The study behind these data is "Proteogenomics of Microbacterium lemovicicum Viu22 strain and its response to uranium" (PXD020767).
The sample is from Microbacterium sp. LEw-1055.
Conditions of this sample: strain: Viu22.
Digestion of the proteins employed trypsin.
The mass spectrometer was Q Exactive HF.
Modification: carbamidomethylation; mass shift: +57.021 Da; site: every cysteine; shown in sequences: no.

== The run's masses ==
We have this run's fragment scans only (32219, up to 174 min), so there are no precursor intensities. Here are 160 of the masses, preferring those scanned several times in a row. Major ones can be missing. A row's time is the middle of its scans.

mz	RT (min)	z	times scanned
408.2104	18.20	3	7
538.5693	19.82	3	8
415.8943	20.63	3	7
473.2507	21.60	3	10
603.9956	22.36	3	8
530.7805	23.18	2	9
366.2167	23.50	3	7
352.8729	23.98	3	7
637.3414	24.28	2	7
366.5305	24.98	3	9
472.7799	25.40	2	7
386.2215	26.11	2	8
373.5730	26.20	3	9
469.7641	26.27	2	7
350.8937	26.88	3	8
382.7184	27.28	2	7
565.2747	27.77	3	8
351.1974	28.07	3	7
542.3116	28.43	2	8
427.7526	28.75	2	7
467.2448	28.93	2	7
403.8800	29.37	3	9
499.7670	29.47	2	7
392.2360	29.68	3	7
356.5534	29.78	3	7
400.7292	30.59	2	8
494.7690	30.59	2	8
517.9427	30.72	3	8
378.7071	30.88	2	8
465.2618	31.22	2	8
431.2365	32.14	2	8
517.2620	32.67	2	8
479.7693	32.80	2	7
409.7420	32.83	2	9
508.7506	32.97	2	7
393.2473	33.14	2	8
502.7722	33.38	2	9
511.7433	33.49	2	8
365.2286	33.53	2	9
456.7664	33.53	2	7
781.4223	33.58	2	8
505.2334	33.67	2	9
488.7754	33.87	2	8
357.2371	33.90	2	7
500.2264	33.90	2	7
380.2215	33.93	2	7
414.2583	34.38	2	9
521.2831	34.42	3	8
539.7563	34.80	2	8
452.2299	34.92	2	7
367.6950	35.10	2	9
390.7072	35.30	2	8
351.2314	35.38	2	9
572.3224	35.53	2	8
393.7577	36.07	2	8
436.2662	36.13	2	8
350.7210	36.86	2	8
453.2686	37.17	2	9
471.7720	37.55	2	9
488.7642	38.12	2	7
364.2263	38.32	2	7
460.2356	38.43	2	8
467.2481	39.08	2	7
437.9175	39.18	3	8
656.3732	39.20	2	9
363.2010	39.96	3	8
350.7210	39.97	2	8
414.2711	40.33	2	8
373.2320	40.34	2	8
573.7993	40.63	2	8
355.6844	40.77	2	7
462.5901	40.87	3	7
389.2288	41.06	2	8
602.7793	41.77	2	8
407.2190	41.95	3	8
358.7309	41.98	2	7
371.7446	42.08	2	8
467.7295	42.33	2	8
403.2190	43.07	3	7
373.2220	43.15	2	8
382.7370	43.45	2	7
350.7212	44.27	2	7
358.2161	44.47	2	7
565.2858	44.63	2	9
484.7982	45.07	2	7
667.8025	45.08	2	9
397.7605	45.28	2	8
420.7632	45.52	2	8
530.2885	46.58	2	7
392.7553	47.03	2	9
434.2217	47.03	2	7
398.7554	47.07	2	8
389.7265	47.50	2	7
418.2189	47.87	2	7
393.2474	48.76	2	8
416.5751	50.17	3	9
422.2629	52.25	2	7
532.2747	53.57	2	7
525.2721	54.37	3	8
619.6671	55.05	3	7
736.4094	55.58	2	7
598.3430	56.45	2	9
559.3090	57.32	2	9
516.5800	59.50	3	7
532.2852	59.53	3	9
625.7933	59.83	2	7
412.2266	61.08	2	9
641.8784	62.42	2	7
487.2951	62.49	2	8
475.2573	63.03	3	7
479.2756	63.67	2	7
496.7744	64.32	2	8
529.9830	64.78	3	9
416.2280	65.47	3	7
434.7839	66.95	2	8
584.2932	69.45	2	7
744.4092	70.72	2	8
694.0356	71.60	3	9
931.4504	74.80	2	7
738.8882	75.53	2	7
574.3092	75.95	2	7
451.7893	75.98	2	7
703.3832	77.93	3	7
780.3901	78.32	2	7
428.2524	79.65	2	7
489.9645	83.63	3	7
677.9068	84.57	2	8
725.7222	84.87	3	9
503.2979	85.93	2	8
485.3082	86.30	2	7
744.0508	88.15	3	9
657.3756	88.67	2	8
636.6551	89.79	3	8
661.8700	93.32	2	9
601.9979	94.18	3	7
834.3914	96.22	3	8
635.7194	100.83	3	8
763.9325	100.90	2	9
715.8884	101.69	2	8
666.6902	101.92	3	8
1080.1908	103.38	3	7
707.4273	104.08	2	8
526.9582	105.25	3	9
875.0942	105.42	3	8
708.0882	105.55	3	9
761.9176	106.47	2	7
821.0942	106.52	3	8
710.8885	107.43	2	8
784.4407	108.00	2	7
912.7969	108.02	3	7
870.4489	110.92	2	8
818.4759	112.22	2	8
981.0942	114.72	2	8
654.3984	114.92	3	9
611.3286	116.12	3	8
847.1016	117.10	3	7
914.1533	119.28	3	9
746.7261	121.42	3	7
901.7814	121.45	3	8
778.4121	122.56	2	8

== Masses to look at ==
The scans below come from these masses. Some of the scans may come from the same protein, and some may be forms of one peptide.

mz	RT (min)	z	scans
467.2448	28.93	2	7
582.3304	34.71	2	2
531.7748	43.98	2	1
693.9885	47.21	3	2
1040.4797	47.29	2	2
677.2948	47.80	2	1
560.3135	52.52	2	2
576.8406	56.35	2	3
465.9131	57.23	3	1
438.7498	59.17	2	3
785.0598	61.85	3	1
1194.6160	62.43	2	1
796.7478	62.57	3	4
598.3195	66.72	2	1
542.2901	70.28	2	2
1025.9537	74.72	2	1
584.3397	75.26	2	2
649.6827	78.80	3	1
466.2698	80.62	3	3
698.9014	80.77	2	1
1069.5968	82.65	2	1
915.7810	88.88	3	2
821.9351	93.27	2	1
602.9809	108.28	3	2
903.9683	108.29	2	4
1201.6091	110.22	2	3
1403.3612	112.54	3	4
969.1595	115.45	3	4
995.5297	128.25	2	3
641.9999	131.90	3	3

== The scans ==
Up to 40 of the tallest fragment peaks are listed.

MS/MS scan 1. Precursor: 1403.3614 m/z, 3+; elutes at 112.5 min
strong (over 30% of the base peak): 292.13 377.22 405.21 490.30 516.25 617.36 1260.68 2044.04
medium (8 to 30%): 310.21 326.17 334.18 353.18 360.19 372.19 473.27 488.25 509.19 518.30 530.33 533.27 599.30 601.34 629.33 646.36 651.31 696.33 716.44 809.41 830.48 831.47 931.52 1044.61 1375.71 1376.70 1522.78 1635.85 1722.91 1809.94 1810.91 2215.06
Sequence: LAGYLQYTEDPIVSSDIQGNPHSSIFDSELTNVSGNLVK (0.90)
Labelled peaks: internal-QY (292.13) | internal-PIV (310.21) | internal-DPI (326.17) | internal-GYL (334.18) | internal-SGNL (372.19) | a4+ (377.22) | b4+ (405.21) | a5+ (490.30) | internal-YTED (509.19) | b5+ (518.30) | y5+ (530.33) | internal-PIVSSD (599.30) | y6+ (617.36) | b6-NH3+ (629.33) | b6+ (646.36) | y7+ (716.44) | b7+ (809.41) | y8+ (830.48) | y9+ (931.52) | y10+ (1044.61) | y12+ (1260.68) | y13+ (1375.71) | y14+ (1522.78) | y15+ (1635.85) | y16+ (1722.91) | y17+ (1809.94) | y19+ (2044.04) | y21+ (2215.06)

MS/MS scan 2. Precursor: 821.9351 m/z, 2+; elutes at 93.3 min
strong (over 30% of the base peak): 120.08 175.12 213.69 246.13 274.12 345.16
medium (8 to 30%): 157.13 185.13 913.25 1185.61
Sequence: CLALGDGAVALGDAIAR (0.65)
Labelled peaks: internal-LA-CO (157.13) | y1+ (175.12) | internal-LA (185.13) | a2+ (246.13) | b2+ (274.12) | b3+ (345.16) | y13+ (1185.61)

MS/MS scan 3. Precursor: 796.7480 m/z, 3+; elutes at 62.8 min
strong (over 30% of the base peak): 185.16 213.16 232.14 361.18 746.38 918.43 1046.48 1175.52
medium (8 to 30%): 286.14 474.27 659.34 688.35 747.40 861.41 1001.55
Sequence: VIITKDETTIVEGAGDSGQIEGR (0.99)
Labelled peaks: a2+ (185.16) | b2+ (213.16) | y2+ (232.14) | internal-VEG (286.14) | y3+ (361.18) | y4+ (474.27) | y6+ (659.34) | y7+ (746.38) | y8+ (861.41) | y9+ (918.43) | b9+ (1001.55) | y11+ (1046.48) | y12+ (1175.52)

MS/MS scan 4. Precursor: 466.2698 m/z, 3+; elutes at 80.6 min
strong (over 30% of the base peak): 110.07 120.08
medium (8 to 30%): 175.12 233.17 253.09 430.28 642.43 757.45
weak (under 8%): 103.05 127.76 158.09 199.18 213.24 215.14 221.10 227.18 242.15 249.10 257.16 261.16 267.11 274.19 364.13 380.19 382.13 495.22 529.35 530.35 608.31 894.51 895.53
Sequence: FLLEHDLVGVVR (0.99)
Labelled peaks: Imm-H (110.07) | Imm-F (120.08) | y1-NH3+ (158.09) | y1+ (175.12) | internal-LL-CO (199.18) | internal-LL (227.18) | a2+ (233.17) | internal-EH-H2O (249.10) | internal-HD (253.09) | y2-NH3+ (257.16) | b2+ (261.16) | internal-EH (267.11) | y2+ (274.19) | internal-EHD-H2O (364.13) | internal-LEH (380.19) | internal-EHD (382.13) | y4+ (430.28) | internal-LEHD (495.22) | y5+ (529.35) | y6+ (642.43) | y7+ (757.45) | y8+ (894.51)

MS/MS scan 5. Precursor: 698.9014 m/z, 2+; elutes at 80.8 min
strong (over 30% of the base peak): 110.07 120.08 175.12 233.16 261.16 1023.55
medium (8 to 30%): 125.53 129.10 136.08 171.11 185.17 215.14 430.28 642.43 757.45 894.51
Same neutral mass as scan 4, in a different charge state and at about the same time. Shared peaks include scan 4's b2+, y1+, y4+, y6+, y7+ and y8+.
Sequence: FLLEHDLVGVVR (0.99)
Labelled peaks: Imm-H (110.07) | Imm-F (120.08) | y1+ (175.12) | a2+ (233.16) | b2+ (261.16) | y4+ (430.28) | y6+ (642.43) | y7+ (757.45) | y8+ (894.51) | y9+ (1023.55)

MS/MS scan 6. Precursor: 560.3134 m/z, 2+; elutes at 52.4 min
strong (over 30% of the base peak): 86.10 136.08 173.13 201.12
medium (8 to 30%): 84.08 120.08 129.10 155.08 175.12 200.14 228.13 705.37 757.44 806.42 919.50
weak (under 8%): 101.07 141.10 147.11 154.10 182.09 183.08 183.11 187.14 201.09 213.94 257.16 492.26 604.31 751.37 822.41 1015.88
Sequence: TVITGGVSMVR (0.99)
Labelled peaks: Imm-L/I (86.10) | a2+ (173.13) | y1+ (175.12) | b2-H2O+ (183.11) | b2+ (201.12) | y2-NH3+ (257.16) | y4+ (492.26) | y7+ (705.37) | y8+ (806.42) | y9+ (919.50)

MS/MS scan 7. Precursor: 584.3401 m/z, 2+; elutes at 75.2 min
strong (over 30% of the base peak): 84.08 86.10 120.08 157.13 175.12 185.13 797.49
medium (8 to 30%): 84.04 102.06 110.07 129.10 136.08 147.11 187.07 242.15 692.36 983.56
Sequence: ALGEPGELLIR (0.90)
Labelled peaks: Imm-E-H2O (84.04) | Imm-L/I (86.10) | Imm-E (102.06) | a2+ (157.13) | y1+ (175.12) | b2+ (185.13) | internal-GE (187.07) | b3+ (242.15) | y7+ (797.49) | y9+ (983.56)

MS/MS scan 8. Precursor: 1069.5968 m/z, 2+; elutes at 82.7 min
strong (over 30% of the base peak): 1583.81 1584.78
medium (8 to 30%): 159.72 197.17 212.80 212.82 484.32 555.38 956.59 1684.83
Sequence: KVILTPDNGDEPIVYPVLR (0.60)
Labelled peaks: y4+ (484.32) | b5+ (555.38) | y8+ (956.59) | y14+ (1583.81) | y15+ (1684.83)

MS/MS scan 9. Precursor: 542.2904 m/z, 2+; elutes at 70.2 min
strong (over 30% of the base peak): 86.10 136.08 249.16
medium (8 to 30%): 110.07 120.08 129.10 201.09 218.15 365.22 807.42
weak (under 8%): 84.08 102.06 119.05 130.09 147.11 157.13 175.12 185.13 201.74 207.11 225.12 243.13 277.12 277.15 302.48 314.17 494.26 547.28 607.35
Sequence: LYAELEFAK (0.99)
Labelled peaks: Imm-K-NH3 (84.08) | Imm-L/I (86.10) | Imm-E (102.06) | Imm-F (120.08) | y1-H2O+ (129.10) | y1-NH3+ (130.09) | Imm-Y (136.08) | y1+ (147.11) | internal-AE (201.09) | y2+ (218.15) | internal-EL-H2O (225.12) | internal-EL (243.13) | a2+ (249.16) | internal-EF (277.12) | b2+ (277.15) | internal-AEL (314.17) | y3+ (365.22) | y4+ (494.26) | y5+ (607.35) | y7+ (807.42)

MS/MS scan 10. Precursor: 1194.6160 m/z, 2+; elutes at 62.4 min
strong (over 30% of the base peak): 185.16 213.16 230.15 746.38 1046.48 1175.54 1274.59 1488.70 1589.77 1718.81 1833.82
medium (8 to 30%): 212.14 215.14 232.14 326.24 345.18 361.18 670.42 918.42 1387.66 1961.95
Same neutral mass as scan 3, at another charge and at about the same time. Shared peaks include scan 3's b2+, y2+, y3+, y7+, y9+, y11+ and y12+.
Sequence: VIITKDETTIVEGAGDSGQIEGR (0.99)
Labelled peaks: a2+ (185.16) | internal-TK-H2O (212.14) | b2+ (213.16) | internal-IT (215.14) | internal-TK (230.15) | y2+ (232.14) | b3+ (326.24) | internal-TKD (345.18) | y3+ (361.18) | b6+ (670.42) | y7+ (746.38) | y9+ (918.42) | y11+ (1046.48) | y12+ (1175.54) | y13+ (1274.59) | y14+ (1387.66) | y15+ (1488.70) | y16+ (1589.77) | y17+ (1718.81) | y18+ (1833.82) | y19+ (1961.95)

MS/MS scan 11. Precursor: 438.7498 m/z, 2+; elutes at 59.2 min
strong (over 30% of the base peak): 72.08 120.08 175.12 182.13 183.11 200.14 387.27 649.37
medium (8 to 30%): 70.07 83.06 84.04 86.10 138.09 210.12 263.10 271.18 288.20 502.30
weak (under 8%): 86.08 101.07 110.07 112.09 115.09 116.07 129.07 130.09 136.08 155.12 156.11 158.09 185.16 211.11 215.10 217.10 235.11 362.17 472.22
Sequence: QVFDVIR (0.99)
Labelled peaks: Imm-V (72.08) | Imm-Q-NH3 (84.04) | Imm-L/I (86.10) | a1+ (101.07) | Imm-R-NH3 (112.09) | Imm-F (120.08) | y1-NH3+ (158.09) | y1+ (175.12) | a2+ (200.14) | b2-H2O+ (210.12) | b2-NH3+ (211.11) | internal-DV (215.10) | internal-FD-CO (235.11) | internal-FD (263.10) | y2-NH3+ (271.18) | y2+ (288.20) | internal-VFD (362.17) | y3+ (387.27) | b4-H2O+ (472.22) | y4+ (502.30) | y5+ (649.37)

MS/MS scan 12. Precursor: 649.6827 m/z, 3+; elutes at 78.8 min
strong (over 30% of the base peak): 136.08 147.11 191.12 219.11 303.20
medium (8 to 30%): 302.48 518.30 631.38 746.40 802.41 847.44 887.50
Sequence: AFGAIRDAINATDLSQGVK (0.90)
Labelled peaks: y1+ (147.11) | a2+ (191.12) | b2+ (219.11) | y3+ (303.20) | y5+ (518.30) | y6+ (631.38) | y7+ (746.40) | b8+ (802.41) | y8+ (847.44)

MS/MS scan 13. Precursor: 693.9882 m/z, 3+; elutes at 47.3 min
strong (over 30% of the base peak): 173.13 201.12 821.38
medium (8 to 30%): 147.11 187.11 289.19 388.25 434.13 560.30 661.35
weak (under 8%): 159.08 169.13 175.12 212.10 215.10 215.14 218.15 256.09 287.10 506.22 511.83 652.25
Sequence: TVIENGDASASDVCTGDVAAK (0.90)
Labelled peaks: y1+ (147.11) | internal-AS (159.08) | a2+ (173.13) | internal-DV-CO (187.11) | b2+ (201.12) | internal-DV (215.10) | y2+ (218.15) | internal-NGD (287.10) | y3+ (289.19) | y4+ (388.25) | internal-CTGD (434.13) | y6+ (560.30) | y7+ (661.35) | y8+ (821.38)

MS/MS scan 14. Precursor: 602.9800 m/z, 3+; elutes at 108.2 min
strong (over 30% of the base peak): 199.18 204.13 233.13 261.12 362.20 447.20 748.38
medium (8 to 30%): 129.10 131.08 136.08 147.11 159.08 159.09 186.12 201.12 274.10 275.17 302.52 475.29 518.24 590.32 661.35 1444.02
Sequence: LLPYWASDISADLSAGK (0.99)
Labelled peaks: y1-H2O+ (129.10) | internal-AS-CO (131.08) | Imm-Y (136.08) | y1+ (147.11) | internal-AS (159.08) | Imm-W (159.09) | y2-H2O+ (186.12) | a2+ (199.18) | internal-IS (201.12) | y2+ (204.13) | internal-PY-CO (233.13) | internal-PY (261.12) | internal-ASD (274.10) | y3+ (275.17) | y4+ (362.20) | internal-PYW (447.20) | y5+ (475.29) | internal-PYWA (518.24) | y6+ (590.32) | y7+ (661.35) | y8+ (748.38)

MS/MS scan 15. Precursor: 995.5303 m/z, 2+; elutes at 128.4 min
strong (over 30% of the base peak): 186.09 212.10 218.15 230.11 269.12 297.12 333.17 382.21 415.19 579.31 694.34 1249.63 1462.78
Sequence: TQGGAITLAALEVADFVDAK (0.90)
Labelled peaks: internal-QG (186.09) | b2-H2O+ (212.10) | y2+ (218.15) | b2+ (230.11) | b3-H2O+ (269.12) | y3+ (333.17) | b5+ (415.19) | y5+ (579.31) | y6+ (694.34) | y14+ (1462.78)

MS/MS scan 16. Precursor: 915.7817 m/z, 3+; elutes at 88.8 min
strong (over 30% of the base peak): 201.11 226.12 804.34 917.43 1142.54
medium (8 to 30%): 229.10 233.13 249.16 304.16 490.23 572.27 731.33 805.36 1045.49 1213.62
Sequence: AGYPMGDVRPPLTTFPQLGQEGEER (0.90)
Labelled peaks: internal-PM-CO (201.11) | internal-PQ (226.12) | internal-PM (229.10) | y2+ (304.16) | y4+ (490.23) | y7+ (804.34) | y8+ (917.43) | y9+ (1045.49) | y10+ (1142.54)

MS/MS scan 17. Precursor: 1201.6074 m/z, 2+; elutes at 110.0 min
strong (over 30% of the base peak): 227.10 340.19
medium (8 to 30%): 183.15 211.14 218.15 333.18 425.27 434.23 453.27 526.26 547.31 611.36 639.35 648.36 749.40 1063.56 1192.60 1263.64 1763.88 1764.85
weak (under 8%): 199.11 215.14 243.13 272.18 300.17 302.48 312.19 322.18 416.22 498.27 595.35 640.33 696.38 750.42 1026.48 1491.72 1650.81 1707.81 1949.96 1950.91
Sequence: LPELWGGSADLAESNLTTITDAK (0.99)
Labelled peaks: a2+ (183.15) | internal-PE-CO (199.11) | b2+ (211.14) | internal-LT (215.14) | y2+ (218.15) | internal-PE (227.10) | internal-EL (243.13) | internal-LW-CO (272.18) | internal-LW (300.17) | a3+ (312.19) | b3-H2O+ (322.18) | y3+ (333.18) | b3+ (340.19) | y4-H2O+ (416.22) | a4+ (425.27) | y4+ (434.23) | b4+ (453.27) | internal-PELW (526.26) | y5+ (547.31) | a5+ (611.36) | b5+ (639.35) | y6+ (648.36) | b6+ (696.38) | y7+ (749.40) | b10+ (1026.48) | y10+ (1063.56) | y11+ (1192.60) | y12+ (1263.64) | y18+ (1763.88) | y19+ (1949.96)

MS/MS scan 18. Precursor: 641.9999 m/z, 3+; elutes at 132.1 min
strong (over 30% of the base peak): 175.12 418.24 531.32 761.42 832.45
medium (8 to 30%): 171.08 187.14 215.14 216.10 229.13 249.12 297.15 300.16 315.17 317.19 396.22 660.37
Sequence: QSVVFTLADMATELTAAR (0.99)
Labelled peaks: y1+ (175.12) | internal-TL-CO (187.14) | internal-TL (215.14) | b2+ (216.10) | y2-NH3+ (229.13) | internal-FT (249.12) | b3-H2O+ (297.15) | b3+ (315.17) | y3+ (317.19) | b4-H2O+ (396.22) | y4+ (418.24) | y5+ (531.32) | y6+ (660.37) | y7+ (761.42) | y8+ (832.45)

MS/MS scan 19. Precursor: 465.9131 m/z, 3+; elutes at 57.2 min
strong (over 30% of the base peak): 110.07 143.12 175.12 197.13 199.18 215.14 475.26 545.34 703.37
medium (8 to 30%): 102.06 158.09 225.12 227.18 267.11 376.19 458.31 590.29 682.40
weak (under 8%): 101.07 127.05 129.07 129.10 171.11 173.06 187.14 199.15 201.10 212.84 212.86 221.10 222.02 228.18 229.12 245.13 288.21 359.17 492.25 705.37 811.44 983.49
Sequence: ELGLGDEHSGILR (0.99)
Labelled peaks: a1+ (102.06) | Imm-H (110.07) | y1-NH3+ (158.09) | y1+ (175.12) | a2+ (215.14) | b2-H2O+ (225.12) | y2+ (288.21) | y4+ (458.31) | y9++ (492.25) | y5+ (545.34) | y6+ (682.40) | y7+ (811.44) | y9+ (983.49)
Probably co-isolated: LILDVGGSR (2+, m/z 465.27): b2+ (227.18) | y4+ (376.19) | y5+ (475.26) | y6+ (590.29) | y7+ (703.37)

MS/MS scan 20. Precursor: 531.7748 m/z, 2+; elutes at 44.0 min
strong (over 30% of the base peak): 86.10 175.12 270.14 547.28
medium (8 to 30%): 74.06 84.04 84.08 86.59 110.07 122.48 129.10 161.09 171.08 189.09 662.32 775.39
Sequence: TSVLDGVSER (0.99)
Labelled peaks: a1+ (74.06) | Imm-E-H2O (84.04) | Imm-L/I (86.10) | a2+ (161.09) | b2-H2O+ (171.08) | y1+ (175.12) | b2+ (189.09) | b3-H2O+ (270.14) | y5+ (547.28) | y6+ (662.32) | y7+ (775.39)

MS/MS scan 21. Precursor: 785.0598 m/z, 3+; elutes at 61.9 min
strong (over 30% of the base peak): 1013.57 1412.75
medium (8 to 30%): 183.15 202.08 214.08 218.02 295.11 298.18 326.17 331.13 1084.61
Sequence: [+42.0106]-SSNEPIDGVAADAAPTTGSVARPK (0.60)
Labelled peaks: internal-SN (202.08) | internal-PID (326.17) | b3+ (331.13) | y10+ (1013.57) | y11+ (1084.61) | y15+ (1412.75)

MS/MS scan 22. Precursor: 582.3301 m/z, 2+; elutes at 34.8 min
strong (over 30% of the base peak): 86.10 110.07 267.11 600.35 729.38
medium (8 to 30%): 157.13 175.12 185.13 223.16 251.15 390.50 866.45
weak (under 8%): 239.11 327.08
Sequence: LALHEPSAVAR (0.99)
Source protein: Transcriptional regulator (DC432_08305, A0A2T7WJF8, Microbacterium testaceum)
Labelled peaks: Imm-L/I (86.10) | Imm-H (110.07) | a2+ (157.13) | y1+ (175.12) | b2+ (185.13) | internal-LH-CO (223.16) | internal-HE-CO (239.11) | internal-LH (251.15) | internal-HE (267.11) | y6+ (600.35) | y7+ (729.38) | y8+ (866.45)

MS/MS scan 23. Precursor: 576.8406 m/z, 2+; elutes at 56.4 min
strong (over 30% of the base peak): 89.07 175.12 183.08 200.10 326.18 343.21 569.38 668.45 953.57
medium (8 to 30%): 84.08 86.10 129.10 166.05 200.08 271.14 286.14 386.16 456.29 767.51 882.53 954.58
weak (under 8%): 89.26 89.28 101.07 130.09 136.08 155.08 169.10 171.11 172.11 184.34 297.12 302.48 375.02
Sequence: AQADVVIIPAR (0.99)
Labelled peaks: Imm-L/I (86.10) | Imm-Q (101.07) | internal-PA (169.10) | a2+ (172.11) | y1+ (175.12) | b2-NH3+ (183.08) | b2+ (200.10) | b3+ (271.14) | internal-ADV (286.14) | y3-NH3+ (326.18) | y3+ (343.21) | b4+ (386.16) | y4+ (456.29) | y5+ (569.38) | y6+ (668.45) | y7+ (767.51) | y8+ (882.53) | y9+ (953.57)

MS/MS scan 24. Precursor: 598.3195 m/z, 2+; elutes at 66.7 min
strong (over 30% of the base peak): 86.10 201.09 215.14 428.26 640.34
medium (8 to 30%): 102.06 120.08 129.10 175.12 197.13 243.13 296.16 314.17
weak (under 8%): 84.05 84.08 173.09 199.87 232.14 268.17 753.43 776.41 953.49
Sequence: EIAELPDPVGR (0.99)
Labelled peaks: Imm-E-H2O (84.05) | Imm-L/I (86.10) | a1+ (102.06) | internal-AE-CO (173.09) | y1+ (175.12) | internal-PV (197.13) | internal-AE (201.09) | a2+ (215.14) | y2+ (232.14) | b2+ (243.13) | b3-H2O+ (296.16) | b3+ (314.17) | y4+ (428.26) | y6+ (640.34) | y7+ (753.43)

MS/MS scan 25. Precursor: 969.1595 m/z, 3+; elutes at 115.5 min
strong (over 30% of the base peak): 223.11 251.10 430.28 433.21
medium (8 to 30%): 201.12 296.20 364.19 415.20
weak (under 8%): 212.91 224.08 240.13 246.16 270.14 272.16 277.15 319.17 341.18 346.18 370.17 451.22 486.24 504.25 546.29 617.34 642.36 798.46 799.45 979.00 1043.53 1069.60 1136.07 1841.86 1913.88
Sequence: SYLSLASVEGGMEIEELAVERPDALAR (0.90)
Labelled peaks: internal-LS (201.12) | a2+ (223.11) | y2+ (246.16) | b2+ (251.10) | internal-SLA (272.16) | internal-YL (277.15) | b3-H2O+ (346.18) | b3+ (364.19) | y4+ (430.28) | b4-H2O+ (433.21) | b4+ (451.22) | b5-H2O+ (546.29) | b6-H2O+ (617.34) | y6+ (642.36) | y7+ (798.46) | y21++ (1136.07)

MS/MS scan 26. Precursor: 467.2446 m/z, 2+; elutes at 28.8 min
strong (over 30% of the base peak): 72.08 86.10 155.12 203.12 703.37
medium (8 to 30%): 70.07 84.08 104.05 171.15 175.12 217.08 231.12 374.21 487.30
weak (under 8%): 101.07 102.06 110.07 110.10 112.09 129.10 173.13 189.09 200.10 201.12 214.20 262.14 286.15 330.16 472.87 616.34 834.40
Sequence: VMSELAQR (0.99)
Labelled peaks: Imm-V (72.08) | Imm-L/I (86.10) | Imm-Q (101.07) | Imm-E (102.06) | Imm-M (104.05) | Imm-R-NH3 (112.09) | y1+ (175.12) | internal-SE-CO (189.09) | internal-AQ (200.10) | a2+ (203.12) | internal-SE (217.08) | b2+ (231.12) | y2-NH3+ (286.15) | internal-SEL (330.16) | y3+ (374.21) | y4+ (487.30) | y5+ (616.34) | y6+ (703.37)

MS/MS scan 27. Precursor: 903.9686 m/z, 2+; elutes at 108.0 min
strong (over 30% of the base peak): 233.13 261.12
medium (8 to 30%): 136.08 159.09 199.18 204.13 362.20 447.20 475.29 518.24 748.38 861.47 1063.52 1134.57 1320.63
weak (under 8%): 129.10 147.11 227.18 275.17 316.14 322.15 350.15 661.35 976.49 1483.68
Same neutral mass as scan 14, at another charge and at about the same time. Shared peaks include scan 14's y1+, y2+, y3+, y4+, y5+, y7+ and y8+.
Sequence: LLPYWASDISADLSAGK (0.99)
Labelled peaks: y1-H2O+ (129.10) | Imm-Y (136.08) | y1+ (147.11) | Imm-W (159.09) | a2+ (199.18) | y2+ (204.13) | b2+ (227.18) | internal-PY-CO (233.13) | internal-PY (261.12) | y3+ (275.17) | internal-YW-CO (322.15) | internal-YW (350.15) | y4+ (362.20) | internal-PYW (447.20) | y5+ (475.29) | internal-PYWA (518.24) | y7+ (661.35) | y8+ (748.38) | y9+ (861.47) | y10+ (976.49) | y11+ (1063.52) | y12+ (1134.57) | y13+ (1320.63)

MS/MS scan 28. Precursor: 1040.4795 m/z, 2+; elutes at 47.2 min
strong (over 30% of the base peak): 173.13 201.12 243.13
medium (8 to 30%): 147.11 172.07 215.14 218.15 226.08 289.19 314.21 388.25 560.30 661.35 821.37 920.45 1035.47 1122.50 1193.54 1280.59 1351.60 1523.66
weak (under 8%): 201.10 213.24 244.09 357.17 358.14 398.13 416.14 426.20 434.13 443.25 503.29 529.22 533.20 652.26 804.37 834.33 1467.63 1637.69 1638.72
Same neutral mass as scan 13, at another charge and at about the same time. Recurring here: scan 13's b2+, y1+, y2+, y3+, y4+, y6+, y7+ and y8+.
Sequence: TVIENGDASASDVCTGDVAAK (0.99)
Labelled peaks: y1+ (147.11) | internal-NG (172.07) | a2+ (173.13) | b2+ (201.12) | internal-IE-CO (215.14) | y2+ (218.15) | internal-EN-H2O (226.08) | internal-IE (243.13) | internal-EN (244.09) | y3+ (289.19) | b3+ (314.21) | internal-IEN (357.17) | internal-NGDA (358.14) | y4+ (388.25) | internal-ENGD (416.14) | internal-CTGD (434.13) | b4+ (443.25) | y5+ (503.29) | y6+ (560.30) | y7+ (661.35) | y8-NH3+ (804.37) | y8+ (821.37) | y9+ (920.45) | y10+ (1035.47) | y11+ (1122.50) | y12+ (1193.54) | y13+ (1280.59) | y14+ (1351.60) | y16+ (1523.66) | y17+ (1637.69)

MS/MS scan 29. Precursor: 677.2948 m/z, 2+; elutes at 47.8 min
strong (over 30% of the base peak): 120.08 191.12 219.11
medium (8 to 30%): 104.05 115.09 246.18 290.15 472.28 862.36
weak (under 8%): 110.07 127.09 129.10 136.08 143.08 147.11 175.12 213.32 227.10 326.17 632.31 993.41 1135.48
Sequence: FAAAMDDCPEVK (0.99)
Labelled peaks: Imm-M (104.05) | internal-AA-CO (115.09) | Imm-F (120.08) | y1-H2O+ (129.10) | internal-AA (143.08) | y1+ (147.11) | a2+ (191.12) | b2+ (219.11) | internal-PE (227.10) | y2+ (246.18) | b3+ (290.15) | internal-PEV (326.17) | y4+ (472.28) | y5+ (632.31) | y7+ (862.36) | y8+ (993.41) | y10+ (1135.48)

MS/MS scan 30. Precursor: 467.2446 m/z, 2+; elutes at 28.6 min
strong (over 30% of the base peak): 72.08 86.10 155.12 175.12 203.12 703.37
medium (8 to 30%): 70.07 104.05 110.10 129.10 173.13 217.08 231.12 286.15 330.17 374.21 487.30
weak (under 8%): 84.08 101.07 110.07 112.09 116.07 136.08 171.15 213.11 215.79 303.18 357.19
Same precursor as scan 26 and at about the same time. Shared peaks include scan 26's b2+, y1+, y3+, y4+ and y6+.
Sequence: VMSELAQR (0.99)
Labelled peaks: Imm-V (72.08) | Imm-L/I (86.10) | Imm-Q (101.07) | Imm-M (104.05) | Imm-R-NH3 (112.09) | y1+ (175.12) | a2+ (203.12) | b2-H2O+ (213.11) | internal-SE (217.08) | b2+ (231.12) | y2-NH3+ (286.15) | y2+ (303.18) | internal-SEL (330.17) | y3-NH3+ (357.19) | y3+ (374.21) | y4+ (487.30) | y6+ (703.37)

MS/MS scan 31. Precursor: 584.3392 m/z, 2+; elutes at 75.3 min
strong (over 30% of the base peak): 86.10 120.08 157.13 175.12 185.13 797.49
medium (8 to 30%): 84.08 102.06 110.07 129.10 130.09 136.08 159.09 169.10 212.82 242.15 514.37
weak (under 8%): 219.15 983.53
The same precursor as scan 7 and at about the same time. Shared peaks include scan 7's b2+, b3+, y1+ and y7+.
Sequence: ALGEPGELLIR (0.99)
Labelled peaks: Imm-L/I (86.10) | Imm-E (102.06) | a2+ (157.13) | y1+ (175.12) | b2+ (185.13) | b3+ (242.15) | y4+ (514.37) | y7+ (797.49)

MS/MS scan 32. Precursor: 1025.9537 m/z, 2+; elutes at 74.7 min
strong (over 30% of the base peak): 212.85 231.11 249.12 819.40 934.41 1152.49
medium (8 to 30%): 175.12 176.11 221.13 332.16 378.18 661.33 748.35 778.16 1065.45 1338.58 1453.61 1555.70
Sequence: FTFTTDSVSMDASGTEQAR (0.99)
Labelled peaks: y1+ (175.12) | a2+ (221.13) | b2-H2O+ (231.11) | b2+ (249.12) | b3-H2O+ (378.18) | y6+ (661.33) | y7+ (748.35) | y8+ (819.40) | y9+ (934.41) | y10+ (1065.45) | y11+ (1152.49) | y13+ (1338.58) | y14+ (1453.61)

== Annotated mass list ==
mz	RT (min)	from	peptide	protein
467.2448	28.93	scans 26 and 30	VMSELAQR	-
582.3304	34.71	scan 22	LALHEPSAVAR	Transcriptional regulator (A0A2T7WJF8)
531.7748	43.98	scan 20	TSVLDGVSER	-
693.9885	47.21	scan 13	TVIENGDASASDVCTGDVAAK	-
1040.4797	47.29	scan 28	TVIENGDASASDVCTGDVAAK	-
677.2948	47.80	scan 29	FAAAMDDCPEVK	-
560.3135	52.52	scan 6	TVITGGVSMVR	-
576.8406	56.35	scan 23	AQADVVIIPAR	-
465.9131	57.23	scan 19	ELGLGDEHSGILR	-
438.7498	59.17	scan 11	QVFDVIR	-
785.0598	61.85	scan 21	[+42.0106]-SSNEPIDGVAADAAPTTGSVARPK (uncertain)	-
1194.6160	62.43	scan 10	VIITKDETTIVEGAGDSGQIEGR	-
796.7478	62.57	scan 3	VIITKDETTIVEGAGDSGQIEGR	-
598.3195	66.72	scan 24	EIAELPDPVGR	-
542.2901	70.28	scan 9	LYAELEFAK	-
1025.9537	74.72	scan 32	FTFTTDSVSMDASGTEQAR	-
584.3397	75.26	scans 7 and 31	ALGEPGELLIR	-
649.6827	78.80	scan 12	AFGAIRDAINATDLSQGVK	-
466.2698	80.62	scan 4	FLLEHDLVGVVR	-
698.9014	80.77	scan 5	FLLEHDLVGVVR	-
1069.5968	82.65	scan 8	KVILTPDNGDEPIVYPVLR (uncertain)	-
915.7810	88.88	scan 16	AGYPMGDVRPPLTTFPQLGQEGEER	-
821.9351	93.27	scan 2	CLALGDGAVALGDAIAR (uncertain)	-
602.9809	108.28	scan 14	LLPYWASDISADLSAGK	-
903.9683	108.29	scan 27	LLPYWASDISADLSAGK	-
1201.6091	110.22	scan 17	LPELWGGSADLAESNLTTITDAK	-
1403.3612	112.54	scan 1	LAGYLQYTEDPIVSSDIQGNPHSSIFDSELTNVSGNLVK	-
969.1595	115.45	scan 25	SYLSLASVEGGMEIEELAVERPDALAR	-
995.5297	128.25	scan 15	TQGGAITLAALEVADFVDAK	-
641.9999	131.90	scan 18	QSVVFTLADMATELTAAR	-